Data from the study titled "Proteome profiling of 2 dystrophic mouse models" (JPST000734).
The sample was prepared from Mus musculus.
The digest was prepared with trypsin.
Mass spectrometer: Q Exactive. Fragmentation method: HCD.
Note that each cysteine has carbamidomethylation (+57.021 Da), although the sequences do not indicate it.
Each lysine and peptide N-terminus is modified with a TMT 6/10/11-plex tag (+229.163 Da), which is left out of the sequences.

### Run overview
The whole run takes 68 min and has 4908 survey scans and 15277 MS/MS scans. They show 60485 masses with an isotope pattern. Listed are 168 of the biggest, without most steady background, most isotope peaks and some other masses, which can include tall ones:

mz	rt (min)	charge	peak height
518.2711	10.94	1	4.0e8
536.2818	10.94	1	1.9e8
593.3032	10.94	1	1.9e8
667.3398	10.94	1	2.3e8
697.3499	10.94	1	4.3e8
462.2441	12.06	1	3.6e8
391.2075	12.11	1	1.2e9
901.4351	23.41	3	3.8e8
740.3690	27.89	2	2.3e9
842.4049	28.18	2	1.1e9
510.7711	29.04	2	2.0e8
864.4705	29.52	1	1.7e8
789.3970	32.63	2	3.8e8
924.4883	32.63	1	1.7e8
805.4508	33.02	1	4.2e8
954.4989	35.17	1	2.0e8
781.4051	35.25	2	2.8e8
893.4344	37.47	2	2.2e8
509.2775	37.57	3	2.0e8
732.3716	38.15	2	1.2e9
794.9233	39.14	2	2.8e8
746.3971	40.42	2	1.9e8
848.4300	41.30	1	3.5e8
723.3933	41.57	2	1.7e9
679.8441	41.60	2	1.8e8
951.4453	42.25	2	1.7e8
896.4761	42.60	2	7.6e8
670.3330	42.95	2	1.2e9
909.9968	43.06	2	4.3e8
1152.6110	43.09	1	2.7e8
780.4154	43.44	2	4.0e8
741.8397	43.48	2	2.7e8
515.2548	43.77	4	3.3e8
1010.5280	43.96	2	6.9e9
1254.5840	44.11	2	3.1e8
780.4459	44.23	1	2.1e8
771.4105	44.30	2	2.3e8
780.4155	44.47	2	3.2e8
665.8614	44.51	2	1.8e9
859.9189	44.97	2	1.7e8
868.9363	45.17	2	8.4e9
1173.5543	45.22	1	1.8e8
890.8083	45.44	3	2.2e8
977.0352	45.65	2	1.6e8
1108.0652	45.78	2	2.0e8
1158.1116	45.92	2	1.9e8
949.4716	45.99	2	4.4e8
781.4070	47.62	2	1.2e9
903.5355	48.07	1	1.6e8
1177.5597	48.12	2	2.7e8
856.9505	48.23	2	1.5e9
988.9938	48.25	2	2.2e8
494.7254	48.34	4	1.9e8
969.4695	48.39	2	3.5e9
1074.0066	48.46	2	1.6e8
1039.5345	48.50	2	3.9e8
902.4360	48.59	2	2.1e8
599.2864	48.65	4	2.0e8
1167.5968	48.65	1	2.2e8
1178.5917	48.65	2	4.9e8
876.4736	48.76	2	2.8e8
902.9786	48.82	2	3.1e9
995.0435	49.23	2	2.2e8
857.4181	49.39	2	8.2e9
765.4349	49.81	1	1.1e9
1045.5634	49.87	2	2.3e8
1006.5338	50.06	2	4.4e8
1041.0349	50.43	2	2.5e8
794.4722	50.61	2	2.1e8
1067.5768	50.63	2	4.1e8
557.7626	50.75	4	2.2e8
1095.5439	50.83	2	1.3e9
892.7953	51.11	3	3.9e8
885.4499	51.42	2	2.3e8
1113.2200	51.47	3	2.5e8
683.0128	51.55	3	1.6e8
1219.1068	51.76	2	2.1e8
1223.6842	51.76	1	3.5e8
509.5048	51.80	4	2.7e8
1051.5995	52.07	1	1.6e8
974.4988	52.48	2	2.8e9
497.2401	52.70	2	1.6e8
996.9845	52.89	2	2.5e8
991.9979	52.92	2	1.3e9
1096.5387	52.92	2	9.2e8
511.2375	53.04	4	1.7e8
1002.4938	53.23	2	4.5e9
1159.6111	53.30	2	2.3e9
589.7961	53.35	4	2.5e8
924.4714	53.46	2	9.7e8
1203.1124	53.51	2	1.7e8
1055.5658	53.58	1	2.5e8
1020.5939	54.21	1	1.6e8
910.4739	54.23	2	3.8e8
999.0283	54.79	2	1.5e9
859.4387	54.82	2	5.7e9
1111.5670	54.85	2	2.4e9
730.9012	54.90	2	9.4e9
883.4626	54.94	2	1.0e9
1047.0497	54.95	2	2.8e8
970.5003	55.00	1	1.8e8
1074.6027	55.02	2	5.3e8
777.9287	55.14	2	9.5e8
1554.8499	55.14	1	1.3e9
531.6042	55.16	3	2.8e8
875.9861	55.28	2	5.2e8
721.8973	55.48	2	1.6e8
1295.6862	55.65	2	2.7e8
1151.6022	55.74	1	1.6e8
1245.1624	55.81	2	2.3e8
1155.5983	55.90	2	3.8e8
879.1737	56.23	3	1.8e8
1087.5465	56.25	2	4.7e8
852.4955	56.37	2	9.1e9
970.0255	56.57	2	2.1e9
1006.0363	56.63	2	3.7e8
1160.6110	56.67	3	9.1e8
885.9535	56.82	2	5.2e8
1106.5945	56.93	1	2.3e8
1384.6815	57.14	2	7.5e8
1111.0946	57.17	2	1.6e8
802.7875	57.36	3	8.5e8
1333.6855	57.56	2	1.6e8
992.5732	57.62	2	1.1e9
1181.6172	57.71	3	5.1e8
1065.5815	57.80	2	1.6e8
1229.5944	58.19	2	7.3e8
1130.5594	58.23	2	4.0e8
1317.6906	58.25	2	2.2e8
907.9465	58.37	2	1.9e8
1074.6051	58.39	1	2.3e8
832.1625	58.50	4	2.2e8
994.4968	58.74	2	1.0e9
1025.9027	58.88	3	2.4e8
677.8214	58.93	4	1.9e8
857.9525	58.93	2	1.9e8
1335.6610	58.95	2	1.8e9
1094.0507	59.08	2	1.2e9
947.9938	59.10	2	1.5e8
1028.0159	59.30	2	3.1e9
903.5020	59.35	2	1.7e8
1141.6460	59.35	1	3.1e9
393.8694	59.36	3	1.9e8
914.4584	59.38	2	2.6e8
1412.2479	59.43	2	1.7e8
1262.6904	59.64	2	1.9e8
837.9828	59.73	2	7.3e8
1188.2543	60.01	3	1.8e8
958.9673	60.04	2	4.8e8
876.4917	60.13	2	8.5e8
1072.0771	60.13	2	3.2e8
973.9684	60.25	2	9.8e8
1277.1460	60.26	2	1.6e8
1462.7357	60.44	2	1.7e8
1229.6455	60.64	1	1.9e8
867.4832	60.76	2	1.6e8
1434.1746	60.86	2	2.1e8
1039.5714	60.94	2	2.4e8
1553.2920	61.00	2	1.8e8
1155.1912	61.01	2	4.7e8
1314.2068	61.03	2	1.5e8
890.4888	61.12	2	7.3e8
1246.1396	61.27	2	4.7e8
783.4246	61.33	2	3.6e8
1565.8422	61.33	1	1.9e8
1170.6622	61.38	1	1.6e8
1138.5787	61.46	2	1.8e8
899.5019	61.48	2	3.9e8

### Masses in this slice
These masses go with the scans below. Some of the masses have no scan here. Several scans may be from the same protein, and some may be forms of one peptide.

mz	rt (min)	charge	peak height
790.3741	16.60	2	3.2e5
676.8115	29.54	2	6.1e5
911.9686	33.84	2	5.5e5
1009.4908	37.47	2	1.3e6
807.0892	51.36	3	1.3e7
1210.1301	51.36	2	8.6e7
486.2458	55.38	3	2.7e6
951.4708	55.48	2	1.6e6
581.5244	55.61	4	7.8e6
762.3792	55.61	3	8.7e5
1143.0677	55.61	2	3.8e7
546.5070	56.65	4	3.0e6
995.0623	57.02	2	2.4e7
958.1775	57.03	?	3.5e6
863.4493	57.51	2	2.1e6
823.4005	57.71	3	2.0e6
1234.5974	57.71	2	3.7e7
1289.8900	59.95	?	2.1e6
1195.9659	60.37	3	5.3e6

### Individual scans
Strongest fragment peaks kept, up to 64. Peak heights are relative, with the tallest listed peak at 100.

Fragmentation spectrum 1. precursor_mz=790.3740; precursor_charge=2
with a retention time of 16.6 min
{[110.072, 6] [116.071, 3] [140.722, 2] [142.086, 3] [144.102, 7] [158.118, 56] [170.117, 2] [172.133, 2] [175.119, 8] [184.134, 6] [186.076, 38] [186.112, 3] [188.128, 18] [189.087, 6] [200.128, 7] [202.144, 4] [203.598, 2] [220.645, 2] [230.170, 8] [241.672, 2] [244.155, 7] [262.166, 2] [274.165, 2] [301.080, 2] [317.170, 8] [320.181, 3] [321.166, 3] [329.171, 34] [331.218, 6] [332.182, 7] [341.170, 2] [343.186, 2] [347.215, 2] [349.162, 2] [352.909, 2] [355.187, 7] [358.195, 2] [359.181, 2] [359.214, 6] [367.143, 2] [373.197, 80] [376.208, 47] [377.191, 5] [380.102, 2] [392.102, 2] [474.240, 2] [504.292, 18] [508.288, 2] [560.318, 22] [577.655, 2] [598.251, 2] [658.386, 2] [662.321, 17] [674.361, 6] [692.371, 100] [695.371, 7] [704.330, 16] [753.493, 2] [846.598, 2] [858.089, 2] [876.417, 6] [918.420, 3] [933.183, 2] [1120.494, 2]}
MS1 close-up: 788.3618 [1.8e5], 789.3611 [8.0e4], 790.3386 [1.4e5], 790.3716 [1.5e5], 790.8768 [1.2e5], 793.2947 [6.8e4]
Call: ETEDVDSGGGTQR
Reliability: 90%
Source protein: Isoform 3 of Titin (Ttn, A2ASS6-3)
Ion assignments:
* 662.32 = y7
* 704.33 = b4
* 230.17 = intact tag
* 175.12 = y1
* 359.21 = b1
* 331.22 = a1
* 876.42 = y9
* 918.42 = b6
* 1120.49 = y11

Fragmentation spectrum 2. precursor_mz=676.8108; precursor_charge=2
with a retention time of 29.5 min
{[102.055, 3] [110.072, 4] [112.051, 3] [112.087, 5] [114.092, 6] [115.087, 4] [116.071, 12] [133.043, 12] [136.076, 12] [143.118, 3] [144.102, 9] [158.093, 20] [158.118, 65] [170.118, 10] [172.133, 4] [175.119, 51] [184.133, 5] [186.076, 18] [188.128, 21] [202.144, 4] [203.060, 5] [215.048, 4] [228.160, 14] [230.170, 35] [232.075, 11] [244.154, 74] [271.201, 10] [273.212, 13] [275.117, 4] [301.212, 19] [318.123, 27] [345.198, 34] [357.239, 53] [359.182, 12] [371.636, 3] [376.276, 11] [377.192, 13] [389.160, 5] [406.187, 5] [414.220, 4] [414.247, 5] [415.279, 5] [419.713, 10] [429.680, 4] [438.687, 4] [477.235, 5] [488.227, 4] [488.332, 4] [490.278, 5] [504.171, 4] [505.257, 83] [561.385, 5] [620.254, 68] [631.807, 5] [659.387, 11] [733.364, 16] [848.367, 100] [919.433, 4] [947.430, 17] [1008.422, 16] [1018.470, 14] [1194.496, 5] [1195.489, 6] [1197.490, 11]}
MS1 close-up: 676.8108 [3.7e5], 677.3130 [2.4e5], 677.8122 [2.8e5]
Call: DCDLDVACR
Reliability: 99%
Source protein: Aldehyde dehydrogenase, dimeric NADP-preferring (Aldh3a1, P47739) (or a close relative)
Ion assignments:
* 848.37 = b5
* 505.26 = y4
* 620.25 = b3
* 175.12 = y1
* 230.17 = intact tag
* 345.20 = b1
* 318.12 = y2-NH3
* 158.09 = y1-NH3
* 947.43 = b6
* 733.36 = y6
* 1008.42 = y8
* 1018.47 = b7
* 133.04 = imm(C(cam))
* 232.08 = int AC
* 406.19 = y3
* 477.24 = a2
* 389.16 = y3-NH3
* 112.09 = imm(R-NH3)
* 488.23 = y4-NH3
* 919.43 = a6

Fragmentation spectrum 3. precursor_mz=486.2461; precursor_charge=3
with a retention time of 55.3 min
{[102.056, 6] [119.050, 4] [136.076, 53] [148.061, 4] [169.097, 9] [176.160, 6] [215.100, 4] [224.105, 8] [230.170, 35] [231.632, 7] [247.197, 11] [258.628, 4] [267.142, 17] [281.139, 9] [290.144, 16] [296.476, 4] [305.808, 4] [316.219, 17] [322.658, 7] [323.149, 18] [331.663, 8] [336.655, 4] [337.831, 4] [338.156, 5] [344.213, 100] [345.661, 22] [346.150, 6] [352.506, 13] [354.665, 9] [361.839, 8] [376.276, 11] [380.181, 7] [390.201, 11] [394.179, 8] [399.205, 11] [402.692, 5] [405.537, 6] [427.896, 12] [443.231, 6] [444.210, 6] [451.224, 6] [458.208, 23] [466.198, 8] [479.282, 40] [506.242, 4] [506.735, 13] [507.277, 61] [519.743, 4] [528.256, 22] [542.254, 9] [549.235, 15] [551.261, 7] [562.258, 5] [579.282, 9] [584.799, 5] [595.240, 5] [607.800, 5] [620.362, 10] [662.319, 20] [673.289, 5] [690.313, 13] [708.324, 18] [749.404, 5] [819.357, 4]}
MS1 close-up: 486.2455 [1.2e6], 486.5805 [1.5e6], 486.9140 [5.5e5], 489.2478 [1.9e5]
Call: no reliable match

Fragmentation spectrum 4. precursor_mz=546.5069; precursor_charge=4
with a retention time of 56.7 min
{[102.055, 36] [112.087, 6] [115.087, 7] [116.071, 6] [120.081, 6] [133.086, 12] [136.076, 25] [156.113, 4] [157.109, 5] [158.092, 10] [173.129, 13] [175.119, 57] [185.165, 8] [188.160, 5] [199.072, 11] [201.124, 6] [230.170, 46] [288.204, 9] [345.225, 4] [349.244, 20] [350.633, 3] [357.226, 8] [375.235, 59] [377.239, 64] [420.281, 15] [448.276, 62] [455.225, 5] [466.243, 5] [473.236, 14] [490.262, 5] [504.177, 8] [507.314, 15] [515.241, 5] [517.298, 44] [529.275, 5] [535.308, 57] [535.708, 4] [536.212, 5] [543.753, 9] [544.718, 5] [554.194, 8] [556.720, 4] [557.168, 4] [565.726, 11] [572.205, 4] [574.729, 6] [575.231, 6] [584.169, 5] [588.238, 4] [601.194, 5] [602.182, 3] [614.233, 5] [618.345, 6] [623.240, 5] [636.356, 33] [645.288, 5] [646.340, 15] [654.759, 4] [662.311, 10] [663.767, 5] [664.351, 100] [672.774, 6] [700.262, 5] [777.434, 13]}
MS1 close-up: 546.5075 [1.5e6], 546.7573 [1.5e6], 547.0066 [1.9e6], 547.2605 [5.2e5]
Call: FASEIVDTVYEDGDSIR with a calcium ion in place of two protons (+37.947 Da) (unlocalised)
Reliability: 90%
Source protein: Collagen alpha-3(VI) chain (Col6a3, E9PWQ3)
Ion assignments:
* 664.35 = b4
* 377.24 = b1
* 448.28 = b2
* 375.24 = y3
* 175.12 = y1
* 535.31 = b3
* 230.17 = intact tag
* 517.30 = b3-H2O
* 102.06 = imm(E)
* 636.36 = a4
* 136.08 = imm(Y)
* 349.24 = a1
* 646.34 = b4-H2O
* 420.28 = a2
* 507.31 = a3
* 473.24 = y4-NH3
* 173.13 = int TV-CO
* 777.43 = b5
* 158.09 = y1-NH3
* 288.20 = y2
* 357.23 = y3-H2O
* 112.09 = imm(R-NH3)
* 201.12 = int TV
* 120.08 = imm(F)
* 529.28 = y5-H2O
* 157.11 = y1-H2O
* 490.26 = y4
* 700.26 = y6
* 350.63 = y6++

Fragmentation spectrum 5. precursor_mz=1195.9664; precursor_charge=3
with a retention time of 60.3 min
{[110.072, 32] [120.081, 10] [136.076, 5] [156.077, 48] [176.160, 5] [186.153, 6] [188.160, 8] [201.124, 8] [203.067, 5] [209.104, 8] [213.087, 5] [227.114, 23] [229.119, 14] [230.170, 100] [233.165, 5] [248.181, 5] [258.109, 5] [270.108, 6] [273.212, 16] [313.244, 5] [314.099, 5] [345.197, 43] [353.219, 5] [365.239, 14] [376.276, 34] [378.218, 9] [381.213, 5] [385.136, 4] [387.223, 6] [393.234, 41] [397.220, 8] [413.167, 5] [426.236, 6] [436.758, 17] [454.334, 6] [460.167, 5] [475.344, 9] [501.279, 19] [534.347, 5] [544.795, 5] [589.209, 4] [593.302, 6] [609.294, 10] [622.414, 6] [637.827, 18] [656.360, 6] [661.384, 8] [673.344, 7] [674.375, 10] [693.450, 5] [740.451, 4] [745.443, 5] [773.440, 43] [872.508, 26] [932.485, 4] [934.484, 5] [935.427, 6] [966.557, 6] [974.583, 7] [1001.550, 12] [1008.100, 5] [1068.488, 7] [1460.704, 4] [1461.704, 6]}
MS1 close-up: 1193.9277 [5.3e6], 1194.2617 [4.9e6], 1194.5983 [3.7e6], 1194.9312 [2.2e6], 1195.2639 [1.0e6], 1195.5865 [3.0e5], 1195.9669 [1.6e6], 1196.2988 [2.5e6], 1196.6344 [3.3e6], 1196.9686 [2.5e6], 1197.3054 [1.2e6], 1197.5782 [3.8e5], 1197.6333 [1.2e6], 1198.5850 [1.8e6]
Call: YPPSVVESDAADIVFLIDSSDAVKPDGIAH
Reliability: 90%
Source protein: Collagen alpha-3(VI) chain (Col6a3, E9PWQ3)
Ion assignments:
* 230.17 = intact tag
* 156.08 = y1
* 773.44 = b5
* 393.23 = b1
* 110.07 = imm(H)
* 872.51 = b6
* 227.11 = y2
* 365.24 = a1
* 1001.55 = b7
* 674.38 = b4
* 120.08 = imm(F)
* 609.29 = y6
* 209.10 = y2-H2O
* 397.22 = y4
* 966.56 = y7
* 656.36 = b4-H2O
* 270.11 = int PDG
* 1461.70 = b12 isotope
* 381.21 = int PPSV
* 136.08 = imm(Y)
* 258.11 = int DAA
* 745.44 = a5
* 1460.70 = b12

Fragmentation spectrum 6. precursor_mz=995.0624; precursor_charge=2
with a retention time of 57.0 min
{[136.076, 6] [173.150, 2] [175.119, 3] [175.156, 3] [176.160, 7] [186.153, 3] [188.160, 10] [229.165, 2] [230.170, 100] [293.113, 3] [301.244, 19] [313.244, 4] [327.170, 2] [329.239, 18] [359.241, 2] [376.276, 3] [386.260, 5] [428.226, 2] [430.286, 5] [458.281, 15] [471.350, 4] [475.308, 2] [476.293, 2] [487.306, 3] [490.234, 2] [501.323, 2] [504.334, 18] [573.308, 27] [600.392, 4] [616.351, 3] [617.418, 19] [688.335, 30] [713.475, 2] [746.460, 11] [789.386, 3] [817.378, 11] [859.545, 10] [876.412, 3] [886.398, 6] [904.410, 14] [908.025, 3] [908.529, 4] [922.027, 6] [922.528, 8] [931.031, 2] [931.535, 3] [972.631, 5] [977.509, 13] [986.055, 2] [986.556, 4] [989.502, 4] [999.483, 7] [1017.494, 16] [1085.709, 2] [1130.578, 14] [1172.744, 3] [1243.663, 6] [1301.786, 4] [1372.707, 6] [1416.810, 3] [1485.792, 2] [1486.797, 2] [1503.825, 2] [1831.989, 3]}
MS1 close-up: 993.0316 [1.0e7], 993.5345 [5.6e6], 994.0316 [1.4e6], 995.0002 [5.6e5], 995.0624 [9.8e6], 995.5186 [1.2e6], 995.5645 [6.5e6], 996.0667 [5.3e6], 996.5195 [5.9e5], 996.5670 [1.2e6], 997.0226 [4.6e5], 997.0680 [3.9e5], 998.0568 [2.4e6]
Call: VEDDESLLLELKQ
Reliability: 99%
Source protein: Caveolae-associated protein 4 (Cavin4, A2AMM0)
Ion assignments:
* 230.17 = intact tag
* 688.34 = b4
* 573.31 = b3
* 301.24 = a1
* 617.42 = y3
* 504.33 = y2
* 329.24 = b1
* 1017.49 = b7
* 458.28 = b2
* 904.41 = b6
* 1130.58 = b8
* 817.38 = b5
* 746.46 = y4
* 859.55 = y5
* 922.53 = b12++ isotope
* 999.48 = b7-H2O
* 1372.71 = b10
* 1243.66 = b9
* 922.03 = b12++
* 886.40 = b6-H2O
* 430.29 = a2
* 972.63 = y6
* 989.50 = a7
* 471.35 = int LK
* 600.39 = y3-NH3
* 1301.79 = y9
* 986.56 = precursor-NH3++
* 1172.74 = y8
* 1416.81 = y10
* 789.39 = a5
* 487.31 = y2-NH3
* 876.41 = a6
* 986.06 = precursor-H2O++
* 1486.80 = b11 isotope
* 1085.71 = y7
* 1485.79 = b11
* 713.48 = int LELK

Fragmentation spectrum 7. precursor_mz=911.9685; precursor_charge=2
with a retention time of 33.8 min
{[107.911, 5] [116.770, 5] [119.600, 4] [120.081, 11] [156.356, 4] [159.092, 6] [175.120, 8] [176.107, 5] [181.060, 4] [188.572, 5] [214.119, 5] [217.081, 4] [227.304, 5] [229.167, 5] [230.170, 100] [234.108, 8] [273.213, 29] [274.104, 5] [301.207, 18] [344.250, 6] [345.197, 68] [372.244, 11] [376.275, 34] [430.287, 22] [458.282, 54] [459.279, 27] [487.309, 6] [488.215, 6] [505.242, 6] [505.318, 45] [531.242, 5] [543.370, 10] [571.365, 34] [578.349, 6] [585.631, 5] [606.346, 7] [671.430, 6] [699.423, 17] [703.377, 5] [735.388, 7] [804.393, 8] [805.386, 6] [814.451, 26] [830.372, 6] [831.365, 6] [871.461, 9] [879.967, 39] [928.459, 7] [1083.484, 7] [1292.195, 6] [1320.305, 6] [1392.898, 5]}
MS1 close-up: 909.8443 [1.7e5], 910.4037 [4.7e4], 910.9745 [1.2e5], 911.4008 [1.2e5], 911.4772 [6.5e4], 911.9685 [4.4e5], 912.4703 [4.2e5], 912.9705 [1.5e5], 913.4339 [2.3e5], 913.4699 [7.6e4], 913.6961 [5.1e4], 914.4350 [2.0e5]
Call: DLIQDQNM(+15.99)DEK
Reliability: 99%
Source protein: Pinin (Pnn, O35691)
Ion assignments:
* 230.17 = intact tag
* 345.20 = b1
* 458.28 = b2
* 505.32 = y2
* 879.97 = precursor-CH4SO++
* 376.28 = y1
* 571.37 = b3
* 814.45 = b5
* 430.29 = a2
* 699.42 = b4
* 543.37 = a3
* 505.24 = y6++
* 487.31 = y2-H2O
* 671.43 = a4
* 703.38 = y4-CH4SO

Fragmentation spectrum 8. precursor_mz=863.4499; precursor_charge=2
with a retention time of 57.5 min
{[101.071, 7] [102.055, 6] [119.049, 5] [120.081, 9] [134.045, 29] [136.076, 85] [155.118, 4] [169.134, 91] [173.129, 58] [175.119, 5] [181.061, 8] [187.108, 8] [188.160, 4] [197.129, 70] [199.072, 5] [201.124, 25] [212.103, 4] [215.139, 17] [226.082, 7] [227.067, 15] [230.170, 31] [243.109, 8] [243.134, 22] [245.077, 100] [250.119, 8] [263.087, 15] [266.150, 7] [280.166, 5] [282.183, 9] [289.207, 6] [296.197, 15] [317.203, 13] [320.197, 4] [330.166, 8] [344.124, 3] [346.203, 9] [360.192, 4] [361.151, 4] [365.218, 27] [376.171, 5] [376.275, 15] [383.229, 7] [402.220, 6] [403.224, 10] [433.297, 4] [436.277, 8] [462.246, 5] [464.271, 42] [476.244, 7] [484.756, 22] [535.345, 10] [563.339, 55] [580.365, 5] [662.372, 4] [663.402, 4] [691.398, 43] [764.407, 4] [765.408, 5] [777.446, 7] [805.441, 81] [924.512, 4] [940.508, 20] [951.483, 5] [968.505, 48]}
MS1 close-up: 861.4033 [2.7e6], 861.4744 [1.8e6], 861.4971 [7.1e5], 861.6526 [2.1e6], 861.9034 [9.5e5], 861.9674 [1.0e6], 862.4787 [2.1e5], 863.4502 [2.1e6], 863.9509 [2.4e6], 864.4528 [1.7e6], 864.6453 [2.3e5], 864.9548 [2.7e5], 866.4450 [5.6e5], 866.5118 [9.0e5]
Call: SFVQNYPVVSIED
Reliability: 99%
Source protein: Alpha-enolase (Eno1, P17182)
Ion assignments:
* 245.08 = y2-H2O
* 169.13 = int PV-CO
* 136.08 = imm(Y)
* 805.44 = b5
* 197.13 = int PV
* 173.13 = int SI-CO
* 563.34 = b3
* 968.51 = b6
* 691.40 = b4
* 464.27 = b2
* 230.17 = intact tag
* 134.05 = y1
* 201.12 = int SI
* 243.13 = int IE
* 940.51 = a6
* 215.14 = int IE-CO
* 263.09 = y2
* 296.20 = int PVV
* 317.20 = b1
* 535.35 = a3
* 120.08 = imm(F)
* 243.11 = int QN
* 187.11 = int VS
* 436.28 = a2
* 330.17 = int SIE
* 777.45 = a5
* 383.23 = int PVVS
* 101.07 = imm(Q)
* 102.06 = imm(E)
* 289.21 = a1
* 376.17 = y3
* 951.48 = b6-NH3
* 663.40 = a4
* 360.19 = int YPV

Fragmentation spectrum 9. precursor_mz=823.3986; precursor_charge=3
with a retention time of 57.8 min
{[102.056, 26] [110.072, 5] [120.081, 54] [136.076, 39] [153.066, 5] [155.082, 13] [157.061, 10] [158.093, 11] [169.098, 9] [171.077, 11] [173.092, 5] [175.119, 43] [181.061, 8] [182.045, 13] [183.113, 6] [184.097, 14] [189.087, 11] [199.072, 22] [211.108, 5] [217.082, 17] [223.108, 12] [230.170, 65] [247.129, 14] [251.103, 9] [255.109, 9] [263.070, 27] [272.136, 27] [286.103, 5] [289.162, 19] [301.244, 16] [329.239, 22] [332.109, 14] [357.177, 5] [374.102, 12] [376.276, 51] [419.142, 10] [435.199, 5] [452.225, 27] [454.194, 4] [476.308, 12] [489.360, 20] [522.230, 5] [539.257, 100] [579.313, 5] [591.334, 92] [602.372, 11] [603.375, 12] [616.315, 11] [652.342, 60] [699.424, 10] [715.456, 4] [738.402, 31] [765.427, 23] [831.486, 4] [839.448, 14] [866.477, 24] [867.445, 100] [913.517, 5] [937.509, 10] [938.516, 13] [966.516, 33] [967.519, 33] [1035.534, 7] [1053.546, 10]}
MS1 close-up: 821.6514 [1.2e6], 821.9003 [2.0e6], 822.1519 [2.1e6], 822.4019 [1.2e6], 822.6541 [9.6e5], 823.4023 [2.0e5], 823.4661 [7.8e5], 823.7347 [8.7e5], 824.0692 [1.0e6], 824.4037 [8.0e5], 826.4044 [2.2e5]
Call: VFDFEVSSEDM(+15.99)ATLLSYNR
Reliability: 99%
Source protein: Aldo-keto reductase family 1 member B1 (Akr1b1, P45376)
Ion assignments:
* 539.26 = y4
* 867.45 = b5
* 591.33 = b3
* 230.17 = intact tag
* 652.34 = y5
* 120.08 = imm(F)
* 175.12 = y1
* 136.08 = imm(Y)
* 967.52 = b6 isotope
* 966.52 = b6
* 738.40 = b4
* 272.14 = y2-NH3
* 263.07 = int DM(+15.99)
* 452.23 = y3
* 102.06 = imm(E)
* 866.48 = y7
* 765.43 = y6
* 329.24 = b1
* 199.07 = int SE-H2O
* 289.16 = y2
* 217.08 = int SE
* 301.24 = a1
* 332.11 = int SED
* 839.45 = a5
* 155.08 = int AT-H2O
* 938.52 = a6
* 223.11 = int SY-CO
* 476.31 = b2
* 158.09 = y1-NH3
* 189.09 = int SE-CO
* 937.51 = y8
* 419.14 = int SSED
* 1053.55 = b7
* 251.10 = int SY
* 1035.53 = b7-H2O
* 173.09 = int AT
* 522.23 = y4-NH3
* 435.20 = y3-NH3

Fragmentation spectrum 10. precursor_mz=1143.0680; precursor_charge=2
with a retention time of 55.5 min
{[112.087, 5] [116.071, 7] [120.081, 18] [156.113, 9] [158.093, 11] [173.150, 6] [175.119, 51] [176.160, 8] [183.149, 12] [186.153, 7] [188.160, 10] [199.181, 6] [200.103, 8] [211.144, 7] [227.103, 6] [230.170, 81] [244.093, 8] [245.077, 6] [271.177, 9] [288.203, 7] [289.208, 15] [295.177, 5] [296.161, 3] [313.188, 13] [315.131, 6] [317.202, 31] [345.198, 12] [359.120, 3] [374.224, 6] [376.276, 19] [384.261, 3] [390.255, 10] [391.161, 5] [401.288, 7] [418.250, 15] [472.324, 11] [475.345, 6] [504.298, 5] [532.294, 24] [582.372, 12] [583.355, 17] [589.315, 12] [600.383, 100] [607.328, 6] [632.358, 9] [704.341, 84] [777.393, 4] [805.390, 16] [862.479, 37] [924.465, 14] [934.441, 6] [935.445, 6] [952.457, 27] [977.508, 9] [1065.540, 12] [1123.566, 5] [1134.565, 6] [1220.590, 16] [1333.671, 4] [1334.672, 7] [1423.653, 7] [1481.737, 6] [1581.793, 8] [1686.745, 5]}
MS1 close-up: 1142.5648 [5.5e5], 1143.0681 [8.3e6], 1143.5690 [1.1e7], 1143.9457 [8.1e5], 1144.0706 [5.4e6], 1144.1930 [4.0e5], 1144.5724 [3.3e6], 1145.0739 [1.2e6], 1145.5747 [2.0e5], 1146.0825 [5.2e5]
Call: STNGDTFLGGEDFDQALLR
Reliability: 99%
Source protein: Stress-70 protein, mitochondrial (Hspa9, P38647)
Ion assignments:
* 600.38 = y5
* 704.34 = b5
* 230.17 = intact tag
* 175.12 = y1
* 862.48 = y7
* 317.20 = b1
* 952.46 = b7
* 532.29 = b3
* 120.08 = imm(F)
* 583.36 = y5-NH3
* 805.39 = b6
* 1220.59 = y11
* 418.25 = b2
* 289.21 = a1
* 924.47 = a7
* 313.19 = int QAL
* 1065.54 = b8
* 589.32 = b4
* 472.32 = y4
* 158.09 = y1-NH3
* 390.26 = a2
* 271.18 = y2-NH3
* 977.51 = y8
* 1581.79 = y14
* 200.10 = int QA
* 244.09 = int DQ
* 288.20 = y2
* 1334.67 = y12 isotope
* 401.29 = y3
* 1423.65 = b12
* 315.13 = int DQA
* 245.08 = int ED
* 934.44 = y17++
* 112.09 = imm(R-NH3)
* 391.16 = int FDQ
* 504.30 = a3
* 1333.67 = y12
* 777.39 = a6
* 359.12 = int GGED
* 384.26 = y3-NH3

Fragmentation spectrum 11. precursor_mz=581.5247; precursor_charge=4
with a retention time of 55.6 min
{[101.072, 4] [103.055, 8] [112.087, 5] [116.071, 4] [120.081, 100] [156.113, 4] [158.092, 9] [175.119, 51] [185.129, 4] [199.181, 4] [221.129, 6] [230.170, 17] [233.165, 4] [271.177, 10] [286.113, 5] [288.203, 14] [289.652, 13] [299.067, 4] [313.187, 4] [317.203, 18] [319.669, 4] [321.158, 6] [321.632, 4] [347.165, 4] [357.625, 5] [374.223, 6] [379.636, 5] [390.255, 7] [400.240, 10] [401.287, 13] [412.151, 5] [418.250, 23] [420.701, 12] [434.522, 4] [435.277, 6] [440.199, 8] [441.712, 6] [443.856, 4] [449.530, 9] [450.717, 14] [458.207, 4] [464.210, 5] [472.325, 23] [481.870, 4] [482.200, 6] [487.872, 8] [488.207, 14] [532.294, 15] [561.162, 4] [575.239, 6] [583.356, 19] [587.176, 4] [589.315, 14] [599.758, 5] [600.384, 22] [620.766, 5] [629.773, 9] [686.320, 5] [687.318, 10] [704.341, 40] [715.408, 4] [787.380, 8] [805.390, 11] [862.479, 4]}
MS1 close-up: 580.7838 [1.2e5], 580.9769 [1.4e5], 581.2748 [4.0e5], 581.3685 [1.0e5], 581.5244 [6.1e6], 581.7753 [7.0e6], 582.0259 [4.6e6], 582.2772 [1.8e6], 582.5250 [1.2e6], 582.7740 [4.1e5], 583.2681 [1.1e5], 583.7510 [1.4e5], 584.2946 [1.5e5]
Relative to scan 10, the neutral mass is about 37.95 Da heavier. The peaks in common include scan 10's b5, b6, y1, y2, y3, y4, y5 and y7.
Call: STNGDTFLGGEDFDQALLR and a calcium ion in place of two protons (+37.947 Da), position not fixed by the fragments
Reliability: 90%
Source protein: Stress-70 protein, mitochondrial (Hspa9, P38647)
Ion assignments:
* 120.08 = imm(F)
* 175.12 = y1
* 704.34 = b5
* 418.25 = b2
* 472.33 = y4
* 600.38 = y5
* 583.36 = y5-NH3
* 317.20 = b1
* 230.17 = intact tag
* 532.29 = b3
* 288.20 = y2
* 589.32 = b4
* 401.29 = y3
* 805.39 = b6
* 271.18 = y2-NH3
* 400.24 = b2-H2O
* 687.32 = b5-NH3
* 158.09 = y1-NH3
* 629.77 = y11++
* 787.38 = b6-H2O
* 390.26 = a2
* 620.77 = y11-H2O++
* 686.32 = y12++
* 112.09 = imm(R-NH3)
* 101.07 = imm(Q)
* 715.41 = y6
* 185.13 = int AL
* 862.48 = y7
* 313.19 = int QAL

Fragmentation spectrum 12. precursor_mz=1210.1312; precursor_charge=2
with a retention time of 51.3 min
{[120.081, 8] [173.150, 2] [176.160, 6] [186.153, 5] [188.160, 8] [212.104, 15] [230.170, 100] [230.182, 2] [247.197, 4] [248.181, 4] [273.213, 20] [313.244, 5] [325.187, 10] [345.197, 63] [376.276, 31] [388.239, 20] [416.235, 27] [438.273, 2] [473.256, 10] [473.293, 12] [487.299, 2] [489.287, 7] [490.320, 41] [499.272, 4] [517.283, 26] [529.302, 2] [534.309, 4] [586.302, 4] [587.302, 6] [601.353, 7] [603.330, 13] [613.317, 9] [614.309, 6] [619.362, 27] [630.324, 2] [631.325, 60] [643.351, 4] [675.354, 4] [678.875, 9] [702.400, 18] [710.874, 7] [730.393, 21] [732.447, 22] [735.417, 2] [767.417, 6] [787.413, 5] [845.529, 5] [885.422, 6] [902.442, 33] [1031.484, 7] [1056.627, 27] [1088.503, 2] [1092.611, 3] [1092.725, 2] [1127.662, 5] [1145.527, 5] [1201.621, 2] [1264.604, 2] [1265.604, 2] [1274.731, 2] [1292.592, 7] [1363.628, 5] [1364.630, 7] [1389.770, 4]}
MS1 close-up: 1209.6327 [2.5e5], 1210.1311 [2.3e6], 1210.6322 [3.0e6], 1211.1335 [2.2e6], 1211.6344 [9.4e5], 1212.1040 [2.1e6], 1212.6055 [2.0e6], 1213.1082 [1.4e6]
Call: DATNVGDEGGFAPNILENK
Reliability: 99%
Source protein: Alpha-enolase (Eno1, P17182)
Ion assignments:
* 230.17 = intact tag
* 345.20 = b1
* 631.33 = b4
* 490.32 = y2
* 902.44 = b7
* 376.28 = y1
* 1056.63 = y7
* 416.24 = b2
* 619.36 = y3
* 517.28 = b3
* 732.45 = y4
* 730.39 = b5
* 388.24 = a2
* 702.40 = a5
* 212.10 = int PN
* 603.33 = a4
* 473.29 = y2-NH3
* 325.19 = int PNI
* 613.32 = b4-H2O
* 120.08 = imm(F)
* 1292.59 = b11
* 1031.48 = b8
* 601.35 = y3-H2O
* 1364.63 = b12 isotope
* 489.29 = a3
* 885.42 = b7-NH3
* 1127.66 = y8
* 1145.53 = b10
* 787.41 = b6
* 1363.63 = b12
* 845.53 = y5
* 499.27 = b3-H2O
* 1088.50 = b9
* 1265.60 = a11 isotope
* 438.27 = int PNIL
* 1264.60 = a11
* 1274.73 = y9
* 1201.62 = precursor-NH3++

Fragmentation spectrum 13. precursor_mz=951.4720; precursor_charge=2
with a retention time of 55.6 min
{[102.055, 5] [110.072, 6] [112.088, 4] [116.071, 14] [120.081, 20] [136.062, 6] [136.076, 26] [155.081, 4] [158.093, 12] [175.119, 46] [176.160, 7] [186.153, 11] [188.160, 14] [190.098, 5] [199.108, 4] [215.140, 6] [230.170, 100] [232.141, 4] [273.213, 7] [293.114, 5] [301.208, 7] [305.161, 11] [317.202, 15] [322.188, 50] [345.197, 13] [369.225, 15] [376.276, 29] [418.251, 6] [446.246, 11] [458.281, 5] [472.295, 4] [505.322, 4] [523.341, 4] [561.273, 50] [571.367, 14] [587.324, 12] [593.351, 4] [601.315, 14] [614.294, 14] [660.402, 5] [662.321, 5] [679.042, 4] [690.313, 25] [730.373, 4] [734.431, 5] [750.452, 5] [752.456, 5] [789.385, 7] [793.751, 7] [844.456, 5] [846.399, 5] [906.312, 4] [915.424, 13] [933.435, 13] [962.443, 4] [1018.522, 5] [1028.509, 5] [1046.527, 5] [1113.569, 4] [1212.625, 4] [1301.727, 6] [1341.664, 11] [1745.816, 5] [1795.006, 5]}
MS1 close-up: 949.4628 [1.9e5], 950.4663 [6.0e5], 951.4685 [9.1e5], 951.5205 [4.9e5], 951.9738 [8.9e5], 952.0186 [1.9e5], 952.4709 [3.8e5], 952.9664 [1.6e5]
Call: SEDEVGSLIEYEFR
Reliability: 99%
Source protein: Integrin alpha-6 (Itga6, Q61739)
Ion assignments:
* 230.17 = intact tag
* 561.27 = b3
* 322.19 = y2
* 175.12 = y1
* 136.08 = imm(Y)
* 690.31 = b4
* 120.08 = imm(F)
* 317.20 = b1
* 614.29 = y4
* 915.42 = b7-H2O
* 933.44 = b7
* 158.09 = y1-NH3
* 1341.66 = y11
* 446.25 = b2
* 305.16 = y2-NH3
* 789.39 = b5
* 418.25 = a2
* 846.40 = b6
* 662.32 = a4
* 1046.53 = b8
* 102.06 = imm(E)
* 1028.51 = b8-H2O
* 293.11 = int EY
* 1018.52 = a8
* 112.09 = imm(R-NH3)
* 1113.57 = y9
* 1212.63 = y10

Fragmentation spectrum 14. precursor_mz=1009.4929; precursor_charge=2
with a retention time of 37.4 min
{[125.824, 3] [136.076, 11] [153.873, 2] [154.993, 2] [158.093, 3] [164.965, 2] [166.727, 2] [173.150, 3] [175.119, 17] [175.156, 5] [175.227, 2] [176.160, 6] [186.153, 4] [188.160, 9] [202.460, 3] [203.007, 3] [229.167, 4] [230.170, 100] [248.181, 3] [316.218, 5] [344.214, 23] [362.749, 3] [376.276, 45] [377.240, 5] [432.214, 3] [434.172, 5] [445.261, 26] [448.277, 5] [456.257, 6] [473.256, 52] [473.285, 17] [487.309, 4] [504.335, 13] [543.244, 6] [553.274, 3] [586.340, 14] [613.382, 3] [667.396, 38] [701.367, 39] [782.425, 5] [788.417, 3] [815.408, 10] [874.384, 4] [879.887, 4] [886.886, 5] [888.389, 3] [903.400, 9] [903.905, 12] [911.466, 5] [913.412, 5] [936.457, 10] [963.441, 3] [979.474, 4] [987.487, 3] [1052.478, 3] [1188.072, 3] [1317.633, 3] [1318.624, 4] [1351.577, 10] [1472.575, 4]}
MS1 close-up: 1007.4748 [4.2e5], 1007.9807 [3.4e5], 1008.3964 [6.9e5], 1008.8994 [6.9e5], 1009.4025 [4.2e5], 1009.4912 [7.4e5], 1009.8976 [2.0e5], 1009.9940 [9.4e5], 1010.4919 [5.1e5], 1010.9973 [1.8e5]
Call: NEIDNYEEDYQK
Reliability: 99%
Source protein: Spectrin beta chain, non-erythrocytic 1 (Sptbn1, Q62261)
Ion assignments:
* 230.17 = intact tag
* 473.26 = b2
* 376.28 = y1
* 701.37 = b4
* 667.40 = y3
* 445.26 = a2
* 344.21 = b1
* 586.34 = b3
* 504.34 = y2
* 136.08 = imm(Y)
* 815.41 = b5
* 1351.58 = b9
* 911.47 = y5
* 782.43 = y4
* 316.22 = a1
* 487.31 = y2-NH3

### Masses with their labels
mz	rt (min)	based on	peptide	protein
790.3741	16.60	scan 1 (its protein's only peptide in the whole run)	ETEDVDSGGGTQR	Ttn (rests on one peptide)
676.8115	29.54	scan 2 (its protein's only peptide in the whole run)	DCDLDVACR	Aldh3a1 (or a close relative) (rests on one peptide)
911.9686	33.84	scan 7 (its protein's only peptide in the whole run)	DLIQDQNM(+15.99)DEK	Pnn (rests on one peptide)
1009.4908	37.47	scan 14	NEIDNYEEDYQK	Sptbn1
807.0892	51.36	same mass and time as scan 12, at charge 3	DATNVGDEGGFAPNILENK	Eno1
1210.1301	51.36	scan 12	DATNVGDEGGFAPNILENK	Eno1
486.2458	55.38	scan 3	unlabelled	-
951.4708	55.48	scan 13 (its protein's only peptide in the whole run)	SEDEVGSLIEYEFR	Itga6 (rests on one peptide)
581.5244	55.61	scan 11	STNGDTFLGGEDFDQALLR plus a calcium ion in place of two protons (+37.947 Da), site not determined	Hspa9
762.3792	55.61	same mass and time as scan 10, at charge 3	STNGDTFLGGEDFDQALLR	Hspa9
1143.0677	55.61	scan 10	STNGDTFLGGEDFDQALLR	Hspa9
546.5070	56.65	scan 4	FASEIVDTVYEDGDSIR with a calcium ion in place of two protons (+37.947 Da); the site is not settled	Col6a3
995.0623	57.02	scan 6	VEDDESLLLELKQ	Cavin4
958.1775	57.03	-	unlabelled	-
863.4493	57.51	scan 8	SFVQNYPVVSIED	Eno1
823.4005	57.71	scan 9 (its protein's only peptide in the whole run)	VFDFEVSSEDM(+15.99)ATLLSYNR	Akr1b1 (rests on one peptide)
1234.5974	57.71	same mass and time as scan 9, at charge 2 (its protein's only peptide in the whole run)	VFDFEVSSEDM(+15.99)ATLLSYNR	Akr1b1 (rests on one peptide)
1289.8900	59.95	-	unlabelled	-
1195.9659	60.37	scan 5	YPPSVVESDAADIVFLIDSSDAVKPDGIAH	Col6a3

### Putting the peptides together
- Scans 4 and 5: 2 peptides of Collagen alpha-3(VI) chain (Col6a3, E9PWQ3). These scans cover residues 1422-1451 and 1658-1674 of its 3284 residues.
- Scans 8 and 12: 2 peptides of Alpha-enolase (Eno1, P17182). These scans cover residues 203-221 and 282-294 of its 434 residues.